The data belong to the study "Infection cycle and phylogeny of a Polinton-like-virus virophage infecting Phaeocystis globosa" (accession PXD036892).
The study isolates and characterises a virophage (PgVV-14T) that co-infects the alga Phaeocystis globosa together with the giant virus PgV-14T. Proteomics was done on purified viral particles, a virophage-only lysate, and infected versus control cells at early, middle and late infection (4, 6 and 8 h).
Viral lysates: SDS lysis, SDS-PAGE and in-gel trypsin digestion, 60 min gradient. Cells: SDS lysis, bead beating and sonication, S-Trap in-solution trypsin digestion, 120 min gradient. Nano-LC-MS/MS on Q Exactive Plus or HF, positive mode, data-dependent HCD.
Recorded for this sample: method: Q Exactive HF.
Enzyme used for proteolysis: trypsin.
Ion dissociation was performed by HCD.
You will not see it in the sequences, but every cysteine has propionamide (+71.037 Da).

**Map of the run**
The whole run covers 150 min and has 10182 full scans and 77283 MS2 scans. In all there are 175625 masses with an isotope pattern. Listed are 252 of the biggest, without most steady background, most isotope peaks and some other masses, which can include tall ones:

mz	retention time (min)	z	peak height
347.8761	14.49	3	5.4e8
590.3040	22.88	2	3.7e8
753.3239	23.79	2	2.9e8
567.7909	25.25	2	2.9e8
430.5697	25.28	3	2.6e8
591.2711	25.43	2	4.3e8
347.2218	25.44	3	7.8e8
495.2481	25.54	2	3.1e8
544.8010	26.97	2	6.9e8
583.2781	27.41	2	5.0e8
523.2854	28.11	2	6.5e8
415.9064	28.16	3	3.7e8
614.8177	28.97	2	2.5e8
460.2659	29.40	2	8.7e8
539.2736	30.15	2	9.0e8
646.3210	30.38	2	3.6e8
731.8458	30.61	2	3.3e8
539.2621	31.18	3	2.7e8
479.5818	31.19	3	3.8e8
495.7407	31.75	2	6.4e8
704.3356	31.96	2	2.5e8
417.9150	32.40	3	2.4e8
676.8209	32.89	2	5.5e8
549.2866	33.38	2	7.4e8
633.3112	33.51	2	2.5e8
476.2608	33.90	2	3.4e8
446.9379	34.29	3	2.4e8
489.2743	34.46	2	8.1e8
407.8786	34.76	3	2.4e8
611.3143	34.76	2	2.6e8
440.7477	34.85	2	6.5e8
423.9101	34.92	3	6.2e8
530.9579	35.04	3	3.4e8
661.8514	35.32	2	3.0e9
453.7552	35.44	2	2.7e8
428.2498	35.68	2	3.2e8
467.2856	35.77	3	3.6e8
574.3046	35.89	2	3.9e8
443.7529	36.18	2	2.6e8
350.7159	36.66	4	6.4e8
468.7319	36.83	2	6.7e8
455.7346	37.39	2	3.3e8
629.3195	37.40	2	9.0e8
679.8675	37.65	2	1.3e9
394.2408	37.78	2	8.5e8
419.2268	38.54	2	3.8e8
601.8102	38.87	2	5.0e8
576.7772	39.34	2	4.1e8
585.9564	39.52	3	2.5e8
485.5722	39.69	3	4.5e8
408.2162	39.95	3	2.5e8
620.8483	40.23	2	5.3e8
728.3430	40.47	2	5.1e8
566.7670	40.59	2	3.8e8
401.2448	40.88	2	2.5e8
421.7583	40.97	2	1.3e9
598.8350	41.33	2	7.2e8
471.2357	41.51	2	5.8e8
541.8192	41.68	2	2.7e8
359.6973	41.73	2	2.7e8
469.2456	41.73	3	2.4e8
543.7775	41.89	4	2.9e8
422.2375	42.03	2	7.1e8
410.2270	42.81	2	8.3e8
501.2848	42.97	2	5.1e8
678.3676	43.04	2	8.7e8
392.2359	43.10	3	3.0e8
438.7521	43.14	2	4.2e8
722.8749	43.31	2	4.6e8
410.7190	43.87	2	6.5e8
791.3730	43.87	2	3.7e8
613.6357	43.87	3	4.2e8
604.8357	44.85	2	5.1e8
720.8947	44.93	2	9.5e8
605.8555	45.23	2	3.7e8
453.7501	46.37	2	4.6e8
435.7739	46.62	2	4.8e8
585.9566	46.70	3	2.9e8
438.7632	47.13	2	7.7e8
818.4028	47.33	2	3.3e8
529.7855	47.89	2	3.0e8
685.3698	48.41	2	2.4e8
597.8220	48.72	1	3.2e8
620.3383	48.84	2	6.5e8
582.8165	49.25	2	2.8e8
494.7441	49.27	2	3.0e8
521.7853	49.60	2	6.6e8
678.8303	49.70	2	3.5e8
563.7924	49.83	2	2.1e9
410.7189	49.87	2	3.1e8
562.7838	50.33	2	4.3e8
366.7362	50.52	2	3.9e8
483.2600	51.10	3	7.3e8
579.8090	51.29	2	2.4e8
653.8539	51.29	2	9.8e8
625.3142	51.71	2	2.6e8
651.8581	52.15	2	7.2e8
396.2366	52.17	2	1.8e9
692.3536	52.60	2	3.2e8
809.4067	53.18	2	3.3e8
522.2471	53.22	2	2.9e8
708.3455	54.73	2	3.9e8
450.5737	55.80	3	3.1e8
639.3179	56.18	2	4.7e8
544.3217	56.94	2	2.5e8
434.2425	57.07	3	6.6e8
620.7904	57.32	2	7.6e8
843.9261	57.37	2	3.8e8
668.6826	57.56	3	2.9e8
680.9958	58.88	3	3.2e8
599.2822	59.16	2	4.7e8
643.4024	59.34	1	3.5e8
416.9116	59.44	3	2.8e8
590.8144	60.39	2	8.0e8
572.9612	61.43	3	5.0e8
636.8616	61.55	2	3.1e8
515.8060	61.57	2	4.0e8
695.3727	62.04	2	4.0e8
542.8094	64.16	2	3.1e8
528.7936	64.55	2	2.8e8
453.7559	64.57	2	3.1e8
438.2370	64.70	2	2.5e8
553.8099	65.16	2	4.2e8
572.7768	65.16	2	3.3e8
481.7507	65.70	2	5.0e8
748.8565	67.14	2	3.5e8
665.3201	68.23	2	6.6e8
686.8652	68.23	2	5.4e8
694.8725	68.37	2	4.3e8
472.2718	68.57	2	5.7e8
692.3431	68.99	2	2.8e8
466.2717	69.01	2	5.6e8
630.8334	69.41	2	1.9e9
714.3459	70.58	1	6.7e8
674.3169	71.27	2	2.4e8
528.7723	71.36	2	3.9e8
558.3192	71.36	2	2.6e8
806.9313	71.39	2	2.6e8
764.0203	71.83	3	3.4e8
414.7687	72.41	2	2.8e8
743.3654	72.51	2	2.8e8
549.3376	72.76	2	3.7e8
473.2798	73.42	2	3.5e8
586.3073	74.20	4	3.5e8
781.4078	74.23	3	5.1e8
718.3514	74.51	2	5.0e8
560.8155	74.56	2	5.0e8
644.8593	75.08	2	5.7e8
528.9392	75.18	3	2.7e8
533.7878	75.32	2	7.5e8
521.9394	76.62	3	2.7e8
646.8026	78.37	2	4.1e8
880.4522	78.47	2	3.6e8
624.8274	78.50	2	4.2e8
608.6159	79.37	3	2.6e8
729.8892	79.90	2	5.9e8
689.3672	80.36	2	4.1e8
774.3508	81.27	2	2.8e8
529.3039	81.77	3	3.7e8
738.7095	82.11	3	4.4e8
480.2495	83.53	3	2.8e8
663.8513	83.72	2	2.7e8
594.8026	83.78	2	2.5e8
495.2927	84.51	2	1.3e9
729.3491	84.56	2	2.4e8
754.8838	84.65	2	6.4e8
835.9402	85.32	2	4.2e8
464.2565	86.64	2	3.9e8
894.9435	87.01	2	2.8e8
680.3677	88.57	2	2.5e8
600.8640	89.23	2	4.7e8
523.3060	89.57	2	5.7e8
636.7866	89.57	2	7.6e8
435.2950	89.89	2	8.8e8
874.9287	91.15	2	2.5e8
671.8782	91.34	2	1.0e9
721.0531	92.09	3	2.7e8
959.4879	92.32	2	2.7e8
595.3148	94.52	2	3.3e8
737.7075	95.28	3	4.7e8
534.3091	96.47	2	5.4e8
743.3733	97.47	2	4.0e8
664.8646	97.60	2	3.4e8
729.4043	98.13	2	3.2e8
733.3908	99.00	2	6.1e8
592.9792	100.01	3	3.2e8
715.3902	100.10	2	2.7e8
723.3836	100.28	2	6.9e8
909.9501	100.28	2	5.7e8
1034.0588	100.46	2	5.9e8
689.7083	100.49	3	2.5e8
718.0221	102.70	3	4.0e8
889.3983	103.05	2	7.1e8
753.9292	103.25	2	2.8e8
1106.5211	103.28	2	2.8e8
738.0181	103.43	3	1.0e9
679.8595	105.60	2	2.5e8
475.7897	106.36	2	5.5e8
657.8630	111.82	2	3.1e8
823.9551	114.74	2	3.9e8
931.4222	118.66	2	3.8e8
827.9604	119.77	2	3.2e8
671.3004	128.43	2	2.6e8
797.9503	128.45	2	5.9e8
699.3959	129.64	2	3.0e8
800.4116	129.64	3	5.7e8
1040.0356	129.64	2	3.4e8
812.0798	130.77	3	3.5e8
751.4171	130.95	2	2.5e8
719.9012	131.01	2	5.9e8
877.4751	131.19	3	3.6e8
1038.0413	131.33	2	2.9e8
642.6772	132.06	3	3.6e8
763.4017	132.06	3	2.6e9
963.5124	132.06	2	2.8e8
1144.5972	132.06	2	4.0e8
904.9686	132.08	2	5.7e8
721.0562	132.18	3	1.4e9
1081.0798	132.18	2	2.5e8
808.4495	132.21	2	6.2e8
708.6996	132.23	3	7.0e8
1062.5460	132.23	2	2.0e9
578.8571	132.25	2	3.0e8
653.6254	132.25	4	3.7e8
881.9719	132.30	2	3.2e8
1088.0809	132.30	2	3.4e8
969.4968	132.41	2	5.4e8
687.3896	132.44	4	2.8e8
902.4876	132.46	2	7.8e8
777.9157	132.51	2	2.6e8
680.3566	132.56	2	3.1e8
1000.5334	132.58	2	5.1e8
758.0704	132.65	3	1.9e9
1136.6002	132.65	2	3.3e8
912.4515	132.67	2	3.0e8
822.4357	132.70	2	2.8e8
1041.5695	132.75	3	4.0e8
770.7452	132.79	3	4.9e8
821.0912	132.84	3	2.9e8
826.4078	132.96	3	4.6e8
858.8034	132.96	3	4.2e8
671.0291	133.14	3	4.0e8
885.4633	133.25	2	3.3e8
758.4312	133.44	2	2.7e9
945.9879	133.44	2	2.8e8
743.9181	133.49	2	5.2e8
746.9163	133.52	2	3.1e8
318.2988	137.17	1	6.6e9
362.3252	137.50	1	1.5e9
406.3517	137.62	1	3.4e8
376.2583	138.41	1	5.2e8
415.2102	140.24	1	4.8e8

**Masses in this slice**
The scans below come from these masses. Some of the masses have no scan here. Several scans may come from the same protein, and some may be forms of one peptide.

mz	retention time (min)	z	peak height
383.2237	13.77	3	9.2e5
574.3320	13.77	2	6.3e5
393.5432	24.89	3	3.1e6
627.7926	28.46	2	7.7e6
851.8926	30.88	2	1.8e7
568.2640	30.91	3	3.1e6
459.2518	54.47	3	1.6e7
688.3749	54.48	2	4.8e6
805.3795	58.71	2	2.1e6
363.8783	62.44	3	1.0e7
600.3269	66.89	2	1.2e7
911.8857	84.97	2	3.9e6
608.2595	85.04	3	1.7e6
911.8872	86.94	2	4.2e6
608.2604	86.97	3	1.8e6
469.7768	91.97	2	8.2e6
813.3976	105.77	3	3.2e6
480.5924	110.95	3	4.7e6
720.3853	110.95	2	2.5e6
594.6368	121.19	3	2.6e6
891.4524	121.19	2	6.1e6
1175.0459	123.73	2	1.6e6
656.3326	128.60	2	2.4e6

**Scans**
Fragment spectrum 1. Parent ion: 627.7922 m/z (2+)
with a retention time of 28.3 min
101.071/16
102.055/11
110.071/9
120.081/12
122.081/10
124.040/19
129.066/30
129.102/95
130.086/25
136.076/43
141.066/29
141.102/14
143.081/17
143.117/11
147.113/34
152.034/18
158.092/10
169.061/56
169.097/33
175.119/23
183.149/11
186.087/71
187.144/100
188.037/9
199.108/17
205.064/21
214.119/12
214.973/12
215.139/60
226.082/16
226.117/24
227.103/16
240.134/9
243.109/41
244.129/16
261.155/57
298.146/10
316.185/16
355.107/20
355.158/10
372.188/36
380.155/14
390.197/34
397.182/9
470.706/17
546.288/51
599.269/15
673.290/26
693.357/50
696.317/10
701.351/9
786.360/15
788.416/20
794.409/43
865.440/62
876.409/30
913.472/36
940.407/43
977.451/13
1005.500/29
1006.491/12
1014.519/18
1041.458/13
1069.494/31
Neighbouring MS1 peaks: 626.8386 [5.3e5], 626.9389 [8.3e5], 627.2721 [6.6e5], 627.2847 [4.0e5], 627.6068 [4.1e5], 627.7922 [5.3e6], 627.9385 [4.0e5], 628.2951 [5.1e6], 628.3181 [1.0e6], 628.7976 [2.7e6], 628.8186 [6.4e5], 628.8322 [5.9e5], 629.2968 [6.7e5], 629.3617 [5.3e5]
Fragment annotation:
- y1 +K, 147.113
- y2 +N, 261.155
- y3 +E, 390.197
- y5 +GV, 546.288
- y6 +F, 693.357
- y7 +T, 794.409
- y8 +A, 865.440
- y10 +GM(ox), 1069.494
- b2 +GQ, 186.087
- b3 +G, 243.109
- y1-18, 129.102
- y1-17, 130.086
- y2-17, 244.129
- y3-18, 372.188
- y10-64, 1005.500
- b2-17, 169.061
- b3-17, 226.082
- b5-64, 397.182
- a2, 158.092
- imm(Q), 101.071
- imm(E), 102.055
- imm(F), 120.081
Possible identities: {"GQGM(ox)ATFGVENK": "firm, 99%"}

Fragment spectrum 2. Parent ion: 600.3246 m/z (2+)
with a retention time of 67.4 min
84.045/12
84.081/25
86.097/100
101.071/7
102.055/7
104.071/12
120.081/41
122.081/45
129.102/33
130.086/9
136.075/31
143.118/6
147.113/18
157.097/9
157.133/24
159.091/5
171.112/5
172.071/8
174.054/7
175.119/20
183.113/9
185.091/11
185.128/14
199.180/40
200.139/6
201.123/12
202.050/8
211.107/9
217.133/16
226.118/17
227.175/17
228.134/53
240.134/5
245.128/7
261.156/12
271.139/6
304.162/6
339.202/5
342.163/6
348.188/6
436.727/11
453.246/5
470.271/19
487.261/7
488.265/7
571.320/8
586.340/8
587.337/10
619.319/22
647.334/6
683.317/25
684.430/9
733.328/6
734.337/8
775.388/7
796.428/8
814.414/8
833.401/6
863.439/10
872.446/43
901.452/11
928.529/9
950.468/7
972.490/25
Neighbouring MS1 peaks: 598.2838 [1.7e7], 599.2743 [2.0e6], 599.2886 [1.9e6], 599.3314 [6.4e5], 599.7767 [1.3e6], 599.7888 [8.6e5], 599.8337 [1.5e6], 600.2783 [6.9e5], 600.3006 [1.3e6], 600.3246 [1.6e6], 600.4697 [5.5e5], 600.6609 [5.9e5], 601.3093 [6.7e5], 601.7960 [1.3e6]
Fragment annotation:
- y1 +R, 175.119
- y2 +E, 304.162
- y5 +LTE, 647.334
- y6 +Q, 775.388
- y7 +P, 872.446
- y7^2+, 436.727
- b2 +LN, 228.134
- b2-17, 211.107
- a2, 200.139
- int(PQL), 339.202
- imm(E-18), 84.045
- imm(L/I), 86.097
- imm(Q), 101.071
- imm(E), 102.055
Possible identities: {"LNVPQLTEER picked at isotope +1": "firm, 99%"}

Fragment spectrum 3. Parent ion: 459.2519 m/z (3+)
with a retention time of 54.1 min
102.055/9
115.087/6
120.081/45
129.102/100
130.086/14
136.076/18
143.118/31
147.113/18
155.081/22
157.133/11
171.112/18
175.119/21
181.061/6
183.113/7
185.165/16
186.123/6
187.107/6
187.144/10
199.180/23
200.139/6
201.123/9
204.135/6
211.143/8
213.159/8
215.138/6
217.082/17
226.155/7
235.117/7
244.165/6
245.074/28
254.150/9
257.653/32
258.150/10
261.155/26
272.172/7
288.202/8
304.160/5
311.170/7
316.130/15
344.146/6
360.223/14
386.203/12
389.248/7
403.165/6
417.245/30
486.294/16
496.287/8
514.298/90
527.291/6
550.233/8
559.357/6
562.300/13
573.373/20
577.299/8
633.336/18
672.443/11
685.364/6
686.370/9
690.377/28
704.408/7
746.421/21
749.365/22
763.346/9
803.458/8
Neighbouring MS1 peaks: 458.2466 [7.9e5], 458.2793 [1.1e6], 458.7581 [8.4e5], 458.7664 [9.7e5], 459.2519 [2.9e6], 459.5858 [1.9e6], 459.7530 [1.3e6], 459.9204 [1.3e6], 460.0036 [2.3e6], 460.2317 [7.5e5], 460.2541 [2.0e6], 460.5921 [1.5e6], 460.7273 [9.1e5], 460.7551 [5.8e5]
Fragment annotation:
- y1 +K, 147.113
- y2 +G, 204.135
- y3 +G, 261.155
- y4 +V, 360.223
- y5 +G, 417.245
- y6 +P, 514.298
- y6^2+, 257.653
- b2 +AK, 200.139
- b7, 749.365
- y1-18, 129.102
- y1-17, 130.086
- y2-18, 186.123
- y2-17, 187.107
- b2-17, 183.113
- b7-64, 685.364
- int(PGV), 254.150
- int(PGVG), 311.170
- int(PM(ox)A), 316.130
- int(PM(ox)AS), 403.165
- int(PM(ox)ASF), 550.233
- imm(F), 120.081
Possible identities: {"AKPM(ox)ASFLPGVGGK": "firm, 99%"}

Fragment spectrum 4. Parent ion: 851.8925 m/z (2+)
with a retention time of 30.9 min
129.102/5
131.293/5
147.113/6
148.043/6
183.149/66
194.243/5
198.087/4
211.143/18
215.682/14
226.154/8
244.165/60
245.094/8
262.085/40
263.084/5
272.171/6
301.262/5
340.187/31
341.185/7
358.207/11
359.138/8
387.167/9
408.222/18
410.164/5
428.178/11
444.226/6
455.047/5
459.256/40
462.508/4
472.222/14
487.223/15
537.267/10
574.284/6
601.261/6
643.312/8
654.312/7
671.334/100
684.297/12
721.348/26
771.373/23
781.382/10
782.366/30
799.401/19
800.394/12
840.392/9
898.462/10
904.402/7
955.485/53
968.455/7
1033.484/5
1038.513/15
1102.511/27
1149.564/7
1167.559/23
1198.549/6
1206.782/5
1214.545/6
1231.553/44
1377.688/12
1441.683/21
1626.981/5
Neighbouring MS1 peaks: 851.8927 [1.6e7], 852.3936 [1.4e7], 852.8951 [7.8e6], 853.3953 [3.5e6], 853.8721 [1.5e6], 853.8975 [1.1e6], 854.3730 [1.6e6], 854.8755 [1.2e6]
Fragment annotation:
- y1 +K, 147.113
- y2 +P, 244.165
- y3 +N, 358.207
- y4 +T, 459.256
- y5 +D, 574.284
- y6 +P, 671.334
- y7 +Q, 799.401
- y13, 1441.683
- y13^2+, 721.348
- b3 +GGM(ox), 262.085
- b4 +P, 359.138
- y1-18, 129.102
- y2-18, 226.154
- y3-17, 341.185
- y6-17, 654.312
- y7-18, 781.382
- y7-17, 782.366
- b3-64, 198.087
- b9-64, 840.392
- b10-64, 968.455
- int(M(ox)P), 245.094
- int(PDTN), 428.178
- int(PVEM(ox)GI), 643.312
Possible identities: {"GGM(ox)PVEM(ox)GIQPDTNPK": "firm, 99%"}

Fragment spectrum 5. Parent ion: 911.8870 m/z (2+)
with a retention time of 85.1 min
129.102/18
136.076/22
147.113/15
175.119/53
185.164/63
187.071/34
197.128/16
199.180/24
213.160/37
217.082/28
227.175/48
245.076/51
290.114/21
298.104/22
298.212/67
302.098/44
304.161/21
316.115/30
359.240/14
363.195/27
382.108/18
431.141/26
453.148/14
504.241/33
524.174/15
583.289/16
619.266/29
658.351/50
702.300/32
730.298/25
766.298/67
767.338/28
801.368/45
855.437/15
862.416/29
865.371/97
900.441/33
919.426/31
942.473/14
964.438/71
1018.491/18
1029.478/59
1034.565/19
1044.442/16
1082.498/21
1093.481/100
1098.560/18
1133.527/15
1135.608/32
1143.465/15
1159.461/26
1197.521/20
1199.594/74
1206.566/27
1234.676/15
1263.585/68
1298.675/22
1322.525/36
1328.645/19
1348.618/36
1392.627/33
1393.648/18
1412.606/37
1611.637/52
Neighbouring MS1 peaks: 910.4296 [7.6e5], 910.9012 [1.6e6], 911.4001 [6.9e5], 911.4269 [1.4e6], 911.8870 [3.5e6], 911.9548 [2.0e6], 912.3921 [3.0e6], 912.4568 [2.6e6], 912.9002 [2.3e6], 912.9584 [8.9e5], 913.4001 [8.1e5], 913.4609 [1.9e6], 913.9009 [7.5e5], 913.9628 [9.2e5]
Fragment annotation:
- y1 +R, 175.119
- y2 +E, 304.161
- y4 +AE, 504.241
- y5 +D, 619.266
- y6 +M(ox), 766.298
- y7 +V, 865.371
- y8 +V, 964.438
- y9 +E, 1093.481
- y10 +L, 1206.566
- y11 +G, 1263.585
- y12 +E, 1392.627
- b2 +DE, 245.076
- b3 +G, 302.098
- b4 +E, 431.141
- y6-64, 702.300
- y7-64, 801.368
- y8-64, 900.441
- y9-64, 1029.478
- y11-64, 1199.594
- a2, 217.082
- int(EGE-18), 298.104
- int(EGE), 316.115
Possible identities: {"DEGEEGLEVVM(ox)DAEER": "firm, 99%"}

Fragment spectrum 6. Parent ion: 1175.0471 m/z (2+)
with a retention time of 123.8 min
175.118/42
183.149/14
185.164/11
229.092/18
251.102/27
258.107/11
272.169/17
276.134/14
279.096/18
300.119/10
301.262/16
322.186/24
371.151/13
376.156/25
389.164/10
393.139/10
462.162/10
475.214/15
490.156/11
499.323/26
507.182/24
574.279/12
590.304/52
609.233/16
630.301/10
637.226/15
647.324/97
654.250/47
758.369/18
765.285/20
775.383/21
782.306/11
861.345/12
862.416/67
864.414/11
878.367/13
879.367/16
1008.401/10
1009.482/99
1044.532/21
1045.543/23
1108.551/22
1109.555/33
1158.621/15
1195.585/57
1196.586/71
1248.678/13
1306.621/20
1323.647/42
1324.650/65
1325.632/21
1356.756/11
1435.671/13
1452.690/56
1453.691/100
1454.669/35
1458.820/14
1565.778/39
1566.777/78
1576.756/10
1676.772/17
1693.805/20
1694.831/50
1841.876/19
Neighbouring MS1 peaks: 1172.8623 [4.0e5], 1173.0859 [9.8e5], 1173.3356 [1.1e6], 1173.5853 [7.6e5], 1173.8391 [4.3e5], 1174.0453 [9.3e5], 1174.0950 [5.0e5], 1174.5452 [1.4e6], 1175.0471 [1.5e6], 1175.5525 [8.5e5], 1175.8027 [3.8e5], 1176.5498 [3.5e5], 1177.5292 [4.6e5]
Fragment annotation:
- y1 +R, 175.118
- y2 +F, 322.186
- y5 +PGN, 590.304
- y6 +G, 647.324
- y7 +Q, 775.383
- y8 +S, 862.416
- y9 +F, 1009.482
- y10 +V, 1108.551
- y11 +S, 1195.585
- y12 +Q, 1323.647
- y13 +E, 1452.690
- y14 +L, 1565.778
- y16 +FE, 1841.876
- b2 +DY, 279.096
- b3 +N, 393.139
- b4 +N, 507.182
- b5 +F, 654.250
- y6-17, 630.301
- y12-17, 1306.621
- b4-17, 490.156
- b5-17, 637.226
- b6-18, 765.285
- b7-18, 878.367
- b8-17, 1008.401
- a2, 251.102
- int(NN), 229.092
- int(EQ), 258.107
- b7-18 isotope, 879.367
- y10 isotope, 1109.555
- y11 isotope, 1196.586
- y12 isotope, 1324.650
- y13 isotope, 1453.691
- y14 isotope, 1566.777
Possible identities: {"DYNNFELEQSVFSQGPGNFR picked at isotope +1": "good, 90%"}

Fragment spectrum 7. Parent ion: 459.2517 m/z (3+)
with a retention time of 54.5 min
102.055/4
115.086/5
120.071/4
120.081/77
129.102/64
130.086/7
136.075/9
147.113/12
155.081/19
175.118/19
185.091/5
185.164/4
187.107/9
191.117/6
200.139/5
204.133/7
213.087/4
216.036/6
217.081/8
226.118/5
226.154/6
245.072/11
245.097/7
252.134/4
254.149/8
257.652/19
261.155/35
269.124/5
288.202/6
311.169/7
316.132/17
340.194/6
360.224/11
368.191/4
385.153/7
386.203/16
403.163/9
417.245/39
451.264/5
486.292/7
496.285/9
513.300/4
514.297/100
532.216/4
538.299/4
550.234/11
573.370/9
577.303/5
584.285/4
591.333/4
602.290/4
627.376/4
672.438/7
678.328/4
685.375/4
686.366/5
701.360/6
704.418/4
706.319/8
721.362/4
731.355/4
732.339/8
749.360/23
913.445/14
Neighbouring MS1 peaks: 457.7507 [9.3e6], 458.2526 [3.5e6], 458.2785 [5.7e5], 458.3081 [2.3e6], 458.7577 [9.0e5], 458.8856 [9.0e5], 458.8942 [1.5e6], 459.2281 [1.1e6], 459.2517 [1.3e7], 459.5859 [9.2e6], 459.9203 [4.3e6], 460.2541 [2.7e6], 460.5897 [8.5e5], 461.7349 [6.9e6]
The same precursor as scan 3 and at about the same time. Recurring here: scan 3's b7, y1, y2, y3, y4, y5, y6 and y6^2+.
Fragment annotation:
- y1 +K, 147.113
- y2 +G, 204.133
- y3 +G, 261.155
- y4 +V, 360.224
- y5 +G, 417.245
- y6 +P, 514.297
- y6^2+, 257.652
- y7 +L, 627.376
- b2 +AK, 200.139
- b6, 602.290
- b7 +F, 749.360
- y1-18, 129.102
- y1-17, 130.086
- y2-17, 187.107
- b5-64, 451.264
- b6-64, 538.299
- b6-18, 584.285
- b7-18, 731.355
- b7-17, 732.339
- int(PG), 155.081
- int(KP), 226.154
- int(PM(ox)), 245.097
- int(PGV), 254.149
- int(PGVG), 311.169
- int(PM(ox)A), 316.132
- int(PGVGG), 368.191
- int(PM(ox)AS), 403.163
- int(PM(ox)ASF), 550.234
- imm(F), 120.081
Possible identities: {"AKPM(ox)ASFLPGVGGK": "firm, 99%"}

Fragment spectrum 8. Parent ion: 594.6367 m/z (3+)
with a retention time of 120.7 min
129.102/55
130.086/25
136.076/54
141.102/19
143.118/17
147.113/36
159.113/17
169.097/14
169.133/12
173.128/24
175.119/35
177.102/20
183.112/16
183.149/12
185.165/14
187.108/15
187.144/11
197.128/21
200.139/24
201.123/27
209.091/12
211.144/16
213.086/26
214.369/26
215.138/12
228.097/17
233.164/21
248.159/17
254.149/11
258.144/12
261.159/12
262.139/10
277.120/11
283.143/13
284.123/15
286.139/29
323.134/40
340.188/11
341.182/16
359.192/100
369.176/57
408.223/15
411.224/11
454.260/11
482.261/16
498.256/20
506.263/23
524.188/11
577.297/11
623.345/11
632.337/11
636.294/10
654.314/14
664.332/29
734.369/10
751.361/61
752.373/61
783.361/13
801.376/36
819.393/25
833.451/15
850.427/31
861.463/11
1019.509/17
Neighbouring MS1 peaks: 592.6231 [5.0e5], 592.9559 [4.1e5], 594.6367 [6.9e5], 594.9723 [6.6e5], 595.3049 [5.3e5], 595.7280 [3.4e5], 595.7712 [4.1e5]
Fragment annotation:
- y1 +K, 147.113
- y2 +D, 262.139
- y3 +P, 359.192
- y4 +F, 506.263
- y5 +A, 577.297
- y6 +S, 664.332
- y7 +S, 751.361
- y8 +V, 850.427
- y9^2+ +I, 482.261
- b5, 498.256
- b8 +SSF, 819.393
- y1-18, 129.102
- y1-17, 130.086
- y3-18, 341.182
- b7-18, 654.314
- b8-18, 801.376
- int(PLE), 340.188
- int(PLEA), 411.224
Possible identities: {"SPLEASSFIVSSAFPDK": "good, 95%"}

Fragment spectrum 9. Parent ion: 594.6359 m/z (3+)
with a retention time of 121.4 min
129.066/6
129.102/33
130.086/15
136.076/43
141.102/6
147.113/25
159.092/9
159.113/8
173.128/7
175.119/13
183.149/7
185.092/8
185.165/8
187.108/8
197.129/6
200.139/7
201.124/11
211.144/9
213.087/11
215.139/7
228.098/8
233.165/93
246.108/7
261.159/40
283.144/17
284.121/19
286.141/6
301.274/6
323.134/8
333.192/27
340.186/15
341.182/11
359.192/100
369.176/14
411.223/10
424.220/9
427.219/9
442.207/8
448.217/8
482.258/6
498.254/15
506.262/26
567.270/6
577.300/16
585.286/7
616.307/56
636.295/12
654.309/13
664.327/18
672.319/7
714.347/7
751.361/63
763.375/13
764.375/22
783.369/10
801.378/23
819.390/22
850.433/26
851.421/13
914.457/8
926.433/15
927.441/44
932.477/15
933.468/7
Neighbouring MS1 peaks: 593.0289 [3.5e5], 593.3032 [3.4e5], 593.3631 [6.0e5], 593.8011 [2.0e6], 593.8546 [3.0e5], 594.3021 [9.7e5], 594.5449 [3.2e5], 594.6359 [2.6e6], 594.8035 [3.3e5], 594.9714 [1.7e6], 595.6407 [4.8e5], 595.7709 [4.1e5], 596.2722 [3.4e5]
The same precursor as scan 8. Recurring here: scan 8's y1, y3, y4, y5, y6, y7, y8 and y9^2+.
Fragment annotation:
- y1 +K, 147.113
- y3 +PD, 359.192
- y4 +F, 506.262
- y5 +A, 577.300
- y6 +S, 664.327
- y7 +S, 751.361
- y8 +V, 850.433
- y9^2+ +I, 482.258
- b2 +SP, 185.092
- b4 +LE, 427.219
- b5 +A, 498.254
- b6 +S, 585.286
- b7 +S, 672.319
- b8 +F, 819.390
- b9 +I, 932.477
- y1-18, 129.102
- y1-17, 130.086
- y3-18, 341.182
- b6-18, 567.270
- b7-18, 654.309
- b8-18, 801.378
- b9-18, 914.457
- int(ASS-18), 228.098
- int(ASS), 246.108
- int(PLE), 340.186
- int(PLEA), 411.223
Possible identities: {"SPLEASSFIVSSAFPDK": "firm, 99%"}

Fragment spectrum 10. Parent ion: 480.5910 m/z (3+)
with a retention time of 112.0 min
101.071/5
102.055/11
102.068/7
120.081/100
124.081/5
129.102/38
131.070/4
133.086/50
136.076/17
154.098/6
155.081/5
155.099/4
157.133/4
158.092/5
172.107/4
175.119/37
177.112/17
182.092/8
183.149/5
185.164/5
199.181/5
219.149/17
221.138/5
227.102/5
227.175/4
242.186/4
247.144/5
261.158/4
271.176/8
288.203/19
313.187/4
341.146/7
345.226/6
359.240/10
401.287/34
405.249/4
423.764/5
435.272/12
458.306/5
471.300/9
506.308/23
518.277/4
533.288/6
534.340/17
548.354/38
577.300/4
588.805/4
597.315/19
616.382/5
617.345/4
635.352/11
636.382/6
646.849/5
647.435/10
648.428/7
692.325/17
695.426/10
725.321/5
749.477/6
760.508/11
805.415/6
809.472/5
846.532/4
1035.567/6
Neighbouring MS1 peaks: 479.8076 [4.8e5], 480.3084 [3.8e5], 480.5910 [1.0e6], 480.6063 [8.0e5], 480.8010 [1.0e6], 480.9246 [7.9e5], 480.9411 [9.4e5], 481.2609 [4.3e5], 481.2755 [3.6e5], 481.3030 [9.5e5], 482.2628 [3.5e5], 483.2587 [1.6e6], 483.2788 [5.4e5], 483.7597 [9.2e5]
Fragment annotation:
- y1 +R, 175.119
- y2 +L, 288.203
- y3 +A, 359.240
- y4 +F, 506.308
- y5 +E, 635.352
- b5, 577.300
- b6 +D, 692.325
- b7 +L, 805.415
- y1-17, 158.092
- y2-17, 271.176
- y5-18, 617.345
- imm(E), 102.055
- imm(F), 120.081
- imm(Y), 136.076
Possible identities: {"KGYIDDLEFALR": "firm, 99%"}
Apparently also in the isolation window: IKYPENFFLLR [z=3] - b2 242.186, y3 401.287, b3 405.249, y4 548.354, y5 695.426, y6 809.472, y8 1035.567

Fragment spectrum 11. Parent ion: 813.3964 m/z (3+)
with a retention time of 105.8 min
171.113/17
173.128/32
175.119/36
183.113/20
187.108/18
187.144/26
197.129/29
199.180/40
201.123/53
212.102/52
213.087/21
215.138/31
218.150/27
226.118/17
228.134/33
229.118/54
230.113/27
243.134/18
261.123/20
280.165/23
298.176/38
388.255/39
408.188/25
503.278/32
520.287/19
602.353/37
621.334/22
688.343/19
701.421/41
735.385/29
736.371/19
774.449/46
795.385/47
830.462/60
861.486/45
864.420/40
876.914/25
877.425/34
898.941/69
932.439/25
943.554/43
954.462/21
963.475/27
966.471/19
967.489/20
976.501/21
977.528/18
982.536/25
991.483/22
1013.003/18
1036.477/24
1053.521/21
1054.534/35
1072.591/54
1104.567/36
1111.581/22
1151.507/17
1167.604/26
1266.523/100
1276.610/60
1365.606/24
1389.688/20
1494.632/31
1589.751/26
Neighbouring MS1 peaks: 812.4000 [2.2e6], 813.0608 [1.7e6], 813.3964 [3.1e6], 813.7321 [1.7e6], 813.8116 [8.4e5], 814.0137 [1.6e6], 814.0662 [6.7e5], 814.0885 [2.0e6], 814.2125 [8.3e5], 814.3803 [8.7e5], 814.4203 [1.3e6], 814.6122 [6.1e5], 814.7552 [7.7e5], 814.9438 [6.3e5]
Fragment annotation:
- y2 +AK, 218.150
- y4 +GL, 388.255
- y5 +D, 503.278
- y6 +V, 602.353
- y7 +V, 701.421
- y8 +E, 830.462
- y9 +L, 943.554
- y10 +E, 1072.591
- b4, 520.287
- b5 +T, 621.334
- b6 +N, 735.385
- b7 +E, 864.420
- b9 +GD, 1036.477
- b10 +D, 1151.507
- b11 +D, 1266.523
- b12 +V, 1365.606
- b13 +E, 1494.632
- y2-17, 201.123
Possible identities: {"RVTYTNEGDDDVELEVVDGLAK picked at isotope +1": "firm, 99%"}

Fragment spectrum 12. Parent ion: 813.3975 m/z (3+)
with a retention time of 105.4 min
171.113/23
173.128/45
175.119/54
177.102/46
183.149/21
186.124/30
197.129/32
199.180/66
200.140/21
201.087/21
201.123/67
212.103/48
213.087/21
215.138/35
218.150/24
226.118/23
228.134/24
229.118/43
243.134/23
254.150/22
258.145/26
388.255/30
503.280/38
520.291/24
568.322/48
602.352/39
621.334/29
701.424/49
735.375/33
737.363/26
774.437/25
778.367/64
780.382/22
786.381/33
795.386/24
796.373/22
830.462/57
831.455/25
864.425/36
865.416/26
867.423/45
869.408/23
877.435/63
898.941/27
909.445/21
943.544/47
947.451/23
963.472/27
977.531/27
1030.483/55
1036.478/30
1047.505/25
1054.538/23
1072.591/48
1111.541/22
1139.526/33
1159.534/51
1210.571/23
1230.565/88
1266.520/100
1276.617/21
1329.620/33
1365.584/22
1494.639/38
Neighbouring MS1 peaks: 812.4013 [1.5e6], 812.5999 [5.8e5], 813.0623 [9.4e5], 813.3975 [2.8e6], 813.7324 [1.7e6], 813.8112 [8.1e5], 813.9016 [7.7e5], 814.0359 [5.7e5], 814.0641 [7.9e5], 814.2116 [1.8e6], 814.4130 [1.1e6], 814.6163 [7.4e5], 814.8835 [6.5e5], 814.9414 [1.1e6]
Fragment annotation:
- y2 +AK, 218.150
- y4 +GL, 388.255
- y5 +D, 503.280
- y6 +V, 602.352
- y7 +V, 701.424
- y8 +E, 830.462
- y9 +L, 943.544
- y10 +E, 1072.591
- b4, 520.291
- b5 +T, 621.334
- b6 +N, 735.375
- b7 +E, 864.425
- b9 +GD, 1036.478
- b11 +DD, 1266.520
- b12 +V, 1365.584
- b13 +E, 1494.639
- y2-18, 200.140
- y2-17, 201.123
- y15-18^2+, 778.367
Possible identities: {"RVTYTNEGDDDVELEVVDGLAK picked at isotope +1": "firm, 99%"}

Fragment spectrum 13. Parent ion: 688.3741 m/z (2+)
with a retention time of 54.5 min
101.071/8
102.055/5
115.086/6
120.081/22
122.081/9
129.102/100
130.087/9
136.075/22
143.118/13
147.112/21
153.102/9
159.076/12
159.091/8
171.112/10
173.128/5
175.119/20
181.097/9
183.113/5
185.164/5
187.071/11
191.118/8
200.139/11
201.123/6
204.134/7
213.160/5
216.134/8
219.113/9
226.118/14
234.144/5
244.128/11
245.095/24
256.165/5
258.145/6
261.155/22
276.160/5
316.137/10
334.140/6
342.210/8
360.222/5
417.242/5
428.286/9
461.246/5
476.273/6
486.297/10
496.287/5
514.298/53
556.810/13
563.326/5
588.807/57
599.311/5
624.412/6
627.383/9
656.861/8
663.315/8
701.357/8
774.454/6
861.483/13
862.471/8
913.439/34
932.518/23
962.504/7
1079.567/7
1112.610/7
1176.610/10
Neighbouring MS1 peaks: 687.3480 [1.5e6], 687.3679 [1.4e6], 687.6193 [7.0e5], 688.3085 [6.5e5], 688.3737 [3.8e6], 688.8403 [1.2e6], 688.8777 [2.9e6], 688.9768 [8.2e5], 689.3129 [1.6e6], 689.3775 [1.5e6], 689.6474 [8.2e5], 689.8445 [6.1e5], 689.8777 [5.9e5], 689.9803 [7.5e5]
The same neutral mass as scan 3, at another charge and at about the same time. The peaks in common include that scan's b2, y1, y2, y3, y4, y5 and y6.
Fragment annotation:
- y1 +K, 147.112
- y2 +G, 204.134
- y3 +G, 261.155
- y4 +V, 360.222
- y5 +G, 417.242
- y6 +P, 514.298
- y7 +L, 627.383
- y8 +F, 774.454
- y9 +S, 861.483
- y10 +A, 932.518
- y12 +PM(ox), 1176.610
- y12^2+, 588.807
- b2 +AK, 200.139
- y1-18, 129.102
- y1-17, 130.087
- y3-17, 244.128
- y12-64, 1112.610
- y12-64^2+, 556.810
- b2-17, 183.113
- int(PM(ox)ASFL), 663.315
- imm(F), 120.081
Possible identities: {"AKPM(ox)ASFLPGVGGK": "firm, 99%"}

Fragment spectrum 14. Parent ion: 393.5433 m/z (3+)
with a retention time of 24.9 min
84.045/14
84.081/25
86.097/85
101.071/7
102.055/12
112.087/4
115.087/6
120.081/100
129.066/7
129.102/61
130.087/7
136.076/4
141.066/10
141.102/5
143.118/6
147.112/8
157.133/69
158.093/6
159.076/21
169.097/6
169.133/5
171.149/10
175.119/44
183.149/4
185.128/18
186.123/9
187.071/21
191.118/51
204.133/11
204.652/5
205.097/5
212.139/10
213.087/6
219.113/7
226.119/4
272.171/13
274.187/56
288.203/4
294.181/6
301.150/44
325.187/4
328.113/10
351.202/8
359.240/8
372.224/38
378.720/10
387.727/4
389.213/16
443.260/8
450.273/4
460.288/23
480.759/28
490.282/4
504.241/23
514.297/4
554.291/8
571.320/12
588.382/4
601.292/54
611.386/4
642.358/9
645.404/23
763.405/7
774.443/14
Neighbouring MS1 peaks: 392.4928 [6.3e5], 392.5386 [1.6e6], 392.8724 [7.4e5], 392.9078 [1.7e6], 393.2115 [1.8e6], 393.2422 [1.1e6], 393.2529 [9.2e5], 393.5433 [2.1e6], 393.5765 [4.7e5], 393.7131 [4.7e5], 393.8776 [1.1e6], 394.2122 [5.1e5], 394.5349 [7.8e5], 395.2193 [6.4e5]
Fragment annotation:
- y1 +R, 175.119
- y2 +I, 288.203
- y3 +A, 359.240
- y4 +T, 460.288
- y5 +K, 588.382
- y6 +G, 645.404
- y7 +E, 774.443
- y7^2+, 387.727
- y9^2+ +GE, 480.759
- y10^2+ +F, 554.291
- b2 +AF, 219.113
- y1-17, 158.093
- y4-17, 443.260
- y7-18^2+, 378.720
- a2, 191.118
- imm(E-18), 84.045
- imm(K-17), 84.081
- imm(L/I), 86.097
- imm(E), 102.055
- imm(R-17), 112.087
- imm(F), 120.081
Possible identities: {"AFGEEGKTAIR": "firm, 99%"}

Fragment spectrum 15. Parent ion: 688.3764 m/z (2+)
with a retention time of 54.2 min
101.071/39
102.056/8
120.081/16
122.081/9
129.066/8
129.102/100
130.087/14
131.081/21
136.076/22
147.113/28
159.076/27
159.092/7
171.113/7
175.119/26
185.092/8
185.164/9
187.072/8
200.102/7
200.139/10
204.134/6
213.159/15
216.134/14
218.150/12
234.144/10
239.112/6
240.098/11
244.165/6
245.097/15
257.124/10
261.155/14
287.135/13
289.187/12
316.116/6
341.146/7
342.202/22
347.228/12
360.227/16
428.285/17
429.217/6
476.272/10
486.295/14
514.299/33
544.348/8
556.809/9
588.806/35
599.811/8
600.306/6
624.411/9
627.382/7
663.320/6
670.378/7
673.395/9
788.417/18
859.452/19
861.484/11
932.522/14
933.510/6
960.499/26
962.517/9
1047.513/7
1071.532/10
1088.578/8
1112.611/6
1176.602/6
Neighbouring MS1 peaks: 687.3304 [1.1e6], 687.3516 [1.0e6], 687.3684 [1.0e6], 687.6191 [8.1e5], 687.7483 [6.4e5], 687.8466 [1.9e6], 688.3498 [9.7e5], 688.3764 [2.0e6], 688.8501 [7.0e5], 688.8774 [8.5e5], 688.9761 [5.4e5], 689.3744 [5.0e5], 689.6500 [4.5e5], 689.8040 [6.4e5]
The same neutral mass as scan 3, at another charge and at about the same time. Recurring here: that scan's b2, y1, y2, y3, y4 and y6.
Fragment annotation:
- y1 +K, 147.113
- y2 +G, 204.134
- y3 +G, 261.155
- y4 +V, 360.227
- y6 +PG, 514.299
- y7 +L, 627.382
- y9 +SF, 861.484
- y10 +A, 932.522
- y12 +PM(ox), 1176.602
- y12^2+, 588.806
- b2 +AK, 200.139
- y1-18, 129.102
- y1-17, 130.087
- y12-64, 1112.611
- y12-64^2+, 556.809
- int(PM(ox)ASFL), 663.320
- imm(F), 120.081
Possible identities: {"AKPM(ox)ASFLPGVGGK": "firm, 99%"}

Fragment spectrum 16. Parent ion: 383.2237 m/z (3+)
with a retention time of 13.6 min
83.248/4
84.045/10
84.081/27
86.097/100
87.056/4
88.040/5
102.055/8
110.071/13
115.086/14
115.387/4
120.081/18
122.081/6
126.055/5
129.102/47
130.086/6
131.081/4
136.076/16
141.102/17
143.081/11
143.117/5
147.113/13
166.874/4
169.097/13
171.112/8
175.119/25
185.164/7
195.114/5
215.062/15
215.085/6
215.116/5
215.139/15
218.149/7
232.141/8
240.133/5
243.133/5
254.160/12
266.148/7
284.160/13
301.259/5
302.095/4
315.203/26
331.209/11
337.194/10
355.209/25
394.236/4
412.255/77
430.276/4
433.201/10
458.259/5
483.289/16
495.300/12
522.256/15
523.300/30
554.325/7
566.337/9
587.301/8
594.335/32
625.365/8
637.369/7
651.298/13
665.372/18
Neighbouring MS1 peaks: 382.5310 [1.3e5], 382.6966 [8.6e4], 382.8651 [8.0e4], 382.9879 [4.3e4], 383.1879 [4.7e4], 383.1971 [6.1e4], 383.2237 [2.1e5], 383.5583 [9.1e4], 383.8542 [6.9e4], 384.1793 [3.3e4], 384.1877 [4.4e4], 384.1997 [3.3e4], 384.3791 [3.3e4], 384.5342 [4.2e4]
Fragment annotation:
- y1 +K, 147.113
- y2 +A, 218.149
- y3 +P, 315.203
- y4 +P, 412.255
- y5 +A, 483.289
- y6 +A, 554.325
- y7 +A, 625.365
- b2 +RP, 254.160
- b3 +T, 355.209
- b5 +PA, 523.300
- b6 +A, 594.335
- b7 +A, 665.372
- y1-18, 129.102
- y1-17, 130.086
- b3-18, 337.194
- a5, 495.300
- a6, 566.337
- int(PAA), 240.133
- int(APP), 266.148
- imm(K-17), 84.081
Possible identities: {"RPTPAAAAPPAK": "firm, 99%"}

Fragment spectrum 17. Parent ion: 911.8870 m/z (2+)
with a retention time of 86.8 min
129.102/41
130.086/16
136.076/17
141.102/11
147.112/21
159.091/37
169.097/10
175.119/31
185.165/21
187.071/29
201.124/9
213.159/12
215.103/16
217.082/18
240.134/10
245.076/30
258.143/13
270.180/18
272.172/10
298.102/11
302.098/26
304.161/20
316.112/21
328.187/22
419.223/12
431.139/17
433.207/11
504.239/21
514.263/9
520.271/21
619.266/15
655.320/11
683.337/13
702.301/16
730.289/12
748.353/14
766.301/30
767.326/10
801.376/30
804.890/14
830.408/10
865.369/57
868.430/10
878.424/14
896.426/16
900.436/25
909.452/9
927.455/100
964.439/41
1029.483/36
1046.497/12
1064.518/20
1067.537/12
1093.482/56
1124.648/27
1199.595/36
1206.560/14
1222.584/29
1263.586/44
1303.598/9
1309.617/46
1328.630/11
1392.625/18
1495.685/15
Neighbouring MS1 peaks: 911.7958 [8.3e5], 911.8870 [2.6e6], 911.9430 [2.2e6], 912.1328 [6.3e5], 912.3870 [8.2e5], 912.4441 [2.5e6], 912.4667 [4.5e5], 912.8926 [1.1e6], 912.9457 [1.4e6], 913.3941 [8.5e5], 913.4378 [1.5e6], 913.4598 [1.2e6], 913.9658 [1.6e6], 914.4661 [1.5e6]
The same precursor as scan 5, but 2 min later. Shared peaks include that scan's y5, y6, y7, y8, y9, y10, y11 and y12.
Fragment annotation:
- y1 +R, 175.119
- y2 +E, 304.161
- y3 +E, 433.207
- y4 +A, 504.239
- y5 +D, 619.266
- y6 +M(ox), 766.301
- y7 +V, 865.369
- y8 +V, 964.439
- y9 +E, 1093.482
- y10 +L, 1206.560
- y11 +G, 1263.586
- y12 +E, 1392.625
- b2 +DE, 245.076
- b3 +G, 302.098
- b4 +E, 431.139
- b7 +EGL, 730.289
- y6-64, 702.301
- y7-64, 801.376
- y8-64, 900.436
- y9-64, 1029.483
- y11-64, 1199.595
- y12-64, 1328.630
- a2, 217.082
- int(EGE-18), 298.102
- int(EGE), 316.112
- int(EVV), 328.187
Possible identities: {"DEGEEGLEVVM(ox)DAEER": "firm, 99%"}

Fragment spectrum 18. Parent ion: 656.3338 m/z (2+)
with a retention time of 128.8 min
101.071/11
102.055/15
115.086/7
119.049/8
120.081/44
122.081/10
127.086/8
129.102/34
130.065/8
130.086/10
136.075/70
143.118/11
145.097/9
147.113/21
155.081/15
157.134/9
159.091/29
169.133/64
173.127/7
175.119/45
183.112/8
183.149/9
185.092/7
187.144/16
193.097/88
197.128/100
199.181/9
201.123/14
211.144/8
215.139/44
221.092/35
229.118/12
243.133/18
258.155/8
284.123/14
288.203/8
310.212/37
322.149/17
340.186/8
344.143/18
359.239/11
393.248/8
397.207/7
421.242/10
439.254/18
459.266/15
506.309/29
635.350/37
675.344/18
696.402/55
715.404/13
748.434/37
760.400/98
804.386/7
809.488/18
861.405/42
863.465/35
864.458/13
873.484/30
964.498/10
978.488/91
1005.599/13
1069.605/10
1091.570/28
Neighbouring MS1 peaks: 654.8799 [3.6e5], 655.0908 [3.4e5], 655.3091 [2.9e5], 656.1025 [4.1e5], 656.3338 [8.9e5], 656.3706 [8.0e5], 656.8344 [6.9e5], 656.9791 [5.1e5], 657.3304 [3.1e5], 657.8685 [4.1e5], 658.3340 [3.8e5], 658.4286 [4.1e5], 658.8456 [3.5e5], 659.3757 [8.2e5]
Relative to scan 10, the neutral mass is about 128.10 Da lighter. The peaks in common include scan 10's y1, y2, y3, y4 and y5.
Fragment annotation:
- y1 +R, 175.119
- y2 +L, 288.203
- y3 +A, 359.239
- y4 +F, 506.309
- y5 +E, 635.350
- y6 +L, 748.434
- y7 +D, 863.465
- y8 +D, 978.488
- y9 +I, 1091.570
- b2 +GY, 221.092
- a2, 193.097
- int(IDD), 344.143
- imm(E), 102.055
- imm(F), 120.081
- imm(Y), 136.075
Possible identities: {"GYIDDLEFALR": "firm, 99%"}

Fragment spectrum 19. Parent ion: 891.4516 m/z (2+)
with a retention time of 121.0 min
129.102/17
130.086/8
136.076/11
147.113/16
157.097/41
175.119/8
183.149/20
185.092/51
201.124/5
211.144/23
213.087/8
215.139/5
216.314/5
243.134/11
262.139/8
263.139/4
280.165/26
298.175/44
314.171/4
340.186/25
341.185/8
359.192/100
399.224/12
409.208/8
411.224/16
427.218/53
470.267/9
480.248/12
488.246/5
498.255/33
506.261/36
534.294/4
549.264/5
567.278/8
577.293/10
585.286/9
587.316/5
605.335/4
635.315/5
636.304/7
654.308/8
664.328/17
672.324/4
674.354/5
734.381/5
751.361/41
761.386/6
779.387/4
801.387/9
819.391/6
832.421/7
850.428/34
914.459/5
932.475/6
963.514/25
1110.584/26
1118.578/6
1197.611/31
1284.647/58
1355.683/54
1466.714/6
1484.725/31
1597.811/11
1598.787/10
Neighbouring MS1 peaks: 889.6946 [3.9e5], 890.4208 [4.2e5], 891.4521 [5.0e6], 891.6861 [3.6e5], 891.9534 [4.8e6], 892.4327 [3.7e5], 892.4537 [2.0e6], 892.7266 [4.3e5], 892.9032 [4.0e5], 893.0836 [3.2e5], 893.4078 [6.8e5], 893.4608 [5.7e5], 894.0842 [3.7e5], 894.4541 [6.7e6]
Same neutral mass as scan 8, in a different charge state and at about the same time. The peaks in common include scan 8's y1, y2, y3, y4, y5, y6, y7 and y8.
Fragment annotation:
- y1 +K, 147.113
- y2 +D, 262.139
- y3 +P, 359.192
- y4 +F, 506.261
- y5 +A, 577.293
- y6 +S, 664.328
- y7 +S, 751.361
- y8 +V, 850.428
- y9 +I, 963.514
- y10 +F, 1110.584
- y11 +S, 1197.611
- y12 +S, 1284.647
- y13 +A, 1355.683
- y14 +E, 1484.725
- y15 +L, 1597.811
- b2 +SP, 185.092
- b3 +L, 298.175
- b4 +E, 427.218
- b5 +A, 498.255
- b6 +S, 585.286
- b7 +S, 672.324
- b8 +F, 819.391
- b9 +I, 932.475
- b11 +VS, 1118.578
- y1-18, 129.102
- y1-17, 130.086
- y3-18, 341.185
- y4-18, 488.246
- y8-18, 832.421
- y14-18, 1466.714
- b3-18, 280.165
- b4-18, 409.208
- b5-18, 480.248
- b6-18, 567.278
- b7-18, 654.308
- b9-18, 914.459
- a2, 157.097
- a4, 399.224
- int(PL-28), 183.149
- int(PL), 211.144
- int(PD), 213.087
- int(LE-28), 215.139
- int(LE), 243.134
- int(LEA), 314.171
- int(PLE), 340.186
- int(PLEA), 411.224
Possible identities: {"SPLEASSFIVSSAFPDK": "firm, 99%"}

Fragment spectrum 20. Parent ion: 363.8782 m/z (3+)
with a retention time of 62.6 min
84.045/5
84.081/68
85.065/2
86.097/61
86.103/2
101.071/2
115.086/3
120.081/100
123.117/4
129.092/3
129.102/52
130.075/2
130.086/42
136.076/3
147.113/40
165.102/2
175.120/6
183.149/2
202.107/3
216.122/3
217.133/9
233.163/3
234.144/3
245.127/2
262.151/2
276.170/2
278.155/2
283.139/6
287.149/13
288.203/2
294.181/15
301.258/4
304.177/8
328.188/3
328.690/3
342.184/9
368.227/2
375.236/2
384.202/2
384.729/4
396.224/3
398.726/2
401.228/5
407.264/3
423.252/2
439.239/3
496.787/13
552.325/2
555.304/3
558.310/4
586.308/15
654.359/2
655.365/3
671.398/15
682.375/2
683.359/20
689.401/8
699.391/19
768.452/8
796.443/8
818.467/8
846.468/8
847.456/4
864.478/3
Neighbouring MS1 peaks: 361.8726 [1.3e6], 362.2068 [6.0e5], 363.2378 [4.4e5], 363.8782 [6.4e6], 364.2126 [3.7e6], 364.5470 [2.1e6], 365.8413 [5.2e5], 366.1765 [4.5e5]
Fragment annotation:
- y1 +K, 147.113
- y2 +F, 294.181
- y3 +L, 407.264
- y6 +PGQ, 689.401
- y7^2+ +R, 423.252
- y8^2+ +F, 496.787
- b2 +PF, 245.127
- b3 +R, 401.228
- b5 +PG, 555.304
- b5^2+, 278.155
- b6 +Q, 683.359
- b6^2+, 342.184
- b7 +L, 796.443
- b7^2+, 398.726
- y1-18, 129.102
- y1-17, 130.086
- y2-18, 276.170
- b3-17, 384.202
- a2, 217.133
- a6, 655.365
- a7, 768.452
- int(PGQ), 283.139
- int(FR), 304.177
- int(PGQL), 396.224
- int(RPGQ), 439.239
- imm(Q-17), 84.045
- imm(K-17), 84.081
- imm(L/I), 86.097
- imm(Q), 101.071
- imm(F), 120.081
Possible identities: {"PFRPGQLFK": "firm, 99%"}

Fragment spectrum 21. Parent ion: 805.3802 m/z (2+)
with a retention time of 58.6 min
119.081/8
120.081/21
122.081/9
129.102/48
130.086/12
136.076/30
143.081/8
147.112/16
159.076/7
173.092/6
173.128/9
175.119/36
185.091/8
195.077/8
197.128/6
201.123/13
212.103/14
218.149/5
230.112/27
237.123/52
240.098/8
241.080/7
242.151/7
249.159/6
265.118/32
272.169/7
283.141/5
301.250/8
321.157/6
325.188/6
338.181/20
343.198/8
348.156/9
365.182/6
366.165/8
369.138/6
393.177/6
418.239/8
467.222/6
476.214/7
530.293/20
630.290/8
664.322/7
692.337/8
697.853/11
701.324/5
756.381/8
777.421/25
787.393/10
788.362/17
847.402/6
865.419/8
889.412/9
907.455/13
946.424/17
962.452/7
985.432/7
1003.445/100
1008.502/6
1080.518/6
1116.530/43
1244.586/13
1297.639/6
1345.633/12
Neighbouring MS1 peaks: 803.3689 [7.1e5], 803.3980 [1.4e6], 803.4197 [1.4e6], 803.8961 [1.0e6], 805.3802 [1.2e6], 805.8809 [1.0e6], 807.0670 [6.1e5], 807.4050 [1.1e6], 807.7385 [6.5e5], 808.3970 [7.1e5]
Fragment annotation:
- y1 +R, 175.119
- y2 +Y, 338.181
- y3 +E, 467.222
- y4 +Y, 630.290
- y5 +A, 701.324
- y6 +S, 788.362
- y8 +GT, 946.424
- y9 +G, 1003.445
- y10 +L, 1116.530
- y11 +Q, 1244.586
- y12 +T, 1345.633
- b2 +TY, 265.118
- b3 +T, 366.165
- b6 +QLG, 664.322
- y2-17, 321.157
- y9-18, 985.432
- b3-18, 348.156
- b4-18, 476.214
- b10-18, 962.452
- a2, 237.123
- int(GT), 159.076
- int(TQ-18), 212.103
- int(TQ), 230.112
- int(QL), 242.151
- int(TQL-18), 325.188
- int(TQL), 343.198
- int(YTQ), 393.177
- imm(Y), 136.076
Possible identities: {"TYTQLGGTSAYEYR": "firm, 99%"}

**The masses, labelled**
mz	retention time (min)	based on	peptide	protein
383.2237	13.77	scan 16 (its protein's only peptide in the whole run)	RPTPAAAAPPAK	Myb-like domain-containing protein (A0A7S0H9S8) (rests on one peptide)
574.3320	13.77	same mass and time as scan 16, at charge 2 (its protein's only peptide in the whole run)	RPTPAAAAPPAK	Myb-like domain-containing protein (A0A7S0H9S8) (rests on one peptide)
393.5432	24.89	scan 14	AFGEEGKTAIR	Ribosome recycling factor domain-containing protein (A0A7S0EBF2)
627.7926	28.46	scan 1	GQGM(ox)ATFGVENK	Uncharacterized protein (A0A7S0EF01)
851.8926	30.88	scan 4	GGM(ox)PVEM(ox)GIQPDTNPK	Uncharacterized protein (A0A7S0EF01)
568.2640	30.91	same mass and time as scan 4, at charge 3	GGM(ox)PVEM(ox)GIQPDTNPK	Uncharacterized protein (A0A7S0EF01)
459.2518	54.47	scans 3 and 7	AKPM(ox)ASFLPGVGGK	Uncharacterized protein (A0A7S0EF01)
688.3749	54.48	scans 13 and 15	AKPM(ox)ASFLPGVGGK	Uncharacterized protein (A0A7S0EF01)
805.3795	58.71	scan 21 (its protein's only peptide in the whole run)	TYTQLGGTSAYEYR	Kinesin motor domain-containing protein (A0A7S0NH00) (rests on one peptide)
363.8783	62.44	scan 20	PFRPGQLFK	Uncharacterized protein (A0A7S0EF01)
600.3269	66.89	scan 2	LNVPQLTEER picked at isotope +1	Ribosome recycling factor domain-containing protein (A0A7S0EBF2)
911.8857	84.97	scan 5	DEGEEGLEVVM(ox)DAEER	Ribosome recycling factor domain-containing protein (A0A7S0EBF2)
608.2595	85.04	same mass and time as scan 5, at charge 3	DEGEEGLEVVM(ox)DAEER	Ribosome recycling factor domain-containing protein (A0A7S0EBF2)
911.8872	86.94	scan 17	DEGEEGLEVVM(ox)DAEER	Ribosome recycling factor domain-containing protein (A0A7S0EBF2)
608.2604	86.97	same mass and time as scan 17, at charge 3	DEGEEGLEVVM(ox)DAEER	Ribosome recycling factor domain-containing protein (A0A7S0EBF2)
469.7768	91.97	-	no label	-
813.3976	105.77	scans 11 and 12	RVTYTNEGDDDVELEVVDGLAK picked at isotope +1	Uncharacterized protein (A0A7S0EF01)
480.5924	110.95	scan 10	KGYIDDLEFALR	Uncharacterized protein (A0A7S0E7L3)
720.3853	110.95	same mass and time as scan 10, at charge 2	KGYIDDLEFALR	Uncharacterized protein (A0A7S0E7L3)
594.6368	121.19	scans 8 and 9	SPLEASSFIVSSAFPDK	Uncharacterized protein (A0A7S0EF01)
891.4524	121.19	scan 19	SPLEASSFIVSSAFPDK	Uncharacterized protein (A0A7S0EF01)
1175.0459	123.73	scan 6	DYNNFELEQSVFSQGPGNFR picked at isotope +1	Uncharacterized protein (A0A7S0EF01)
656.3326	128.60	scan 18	GYIDDLEFALR	Uncharacterized protein (A0A7S0E7L3)

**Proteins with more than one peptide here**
- Scans 1, 3, 4, 6, 7, 8, 9, 11, 12, 13, 15, 19 and 20: 7 peptides of Uncharacterized protein (PANT1444_LOCUS6534, A0A7S0EF01, Phaeocystis antarctica). These scans cover residues 134-147, 160-171, 266-287, 499-514, 529-548, 623-631 and 1084-1100 of its 1226 residues.
- Scans 2, 5, 14 and 17: 3 peptides of Ribosome recycling factor domain-containing protein (PANT1444_LOCUS6388, A0A7S0EBF2, Phaeocystis antarctica). These scans cover residues 47-62, 150-159 and 169-179 of its 234 residues.
- Scans 10 and 18: 2 peptides of Uncharacterized protein (PANT1444_LOCUS4570, A0A7S0E7L3, Phaeocystis antarctica). These scans cover residues 191-202 of its 286 residues.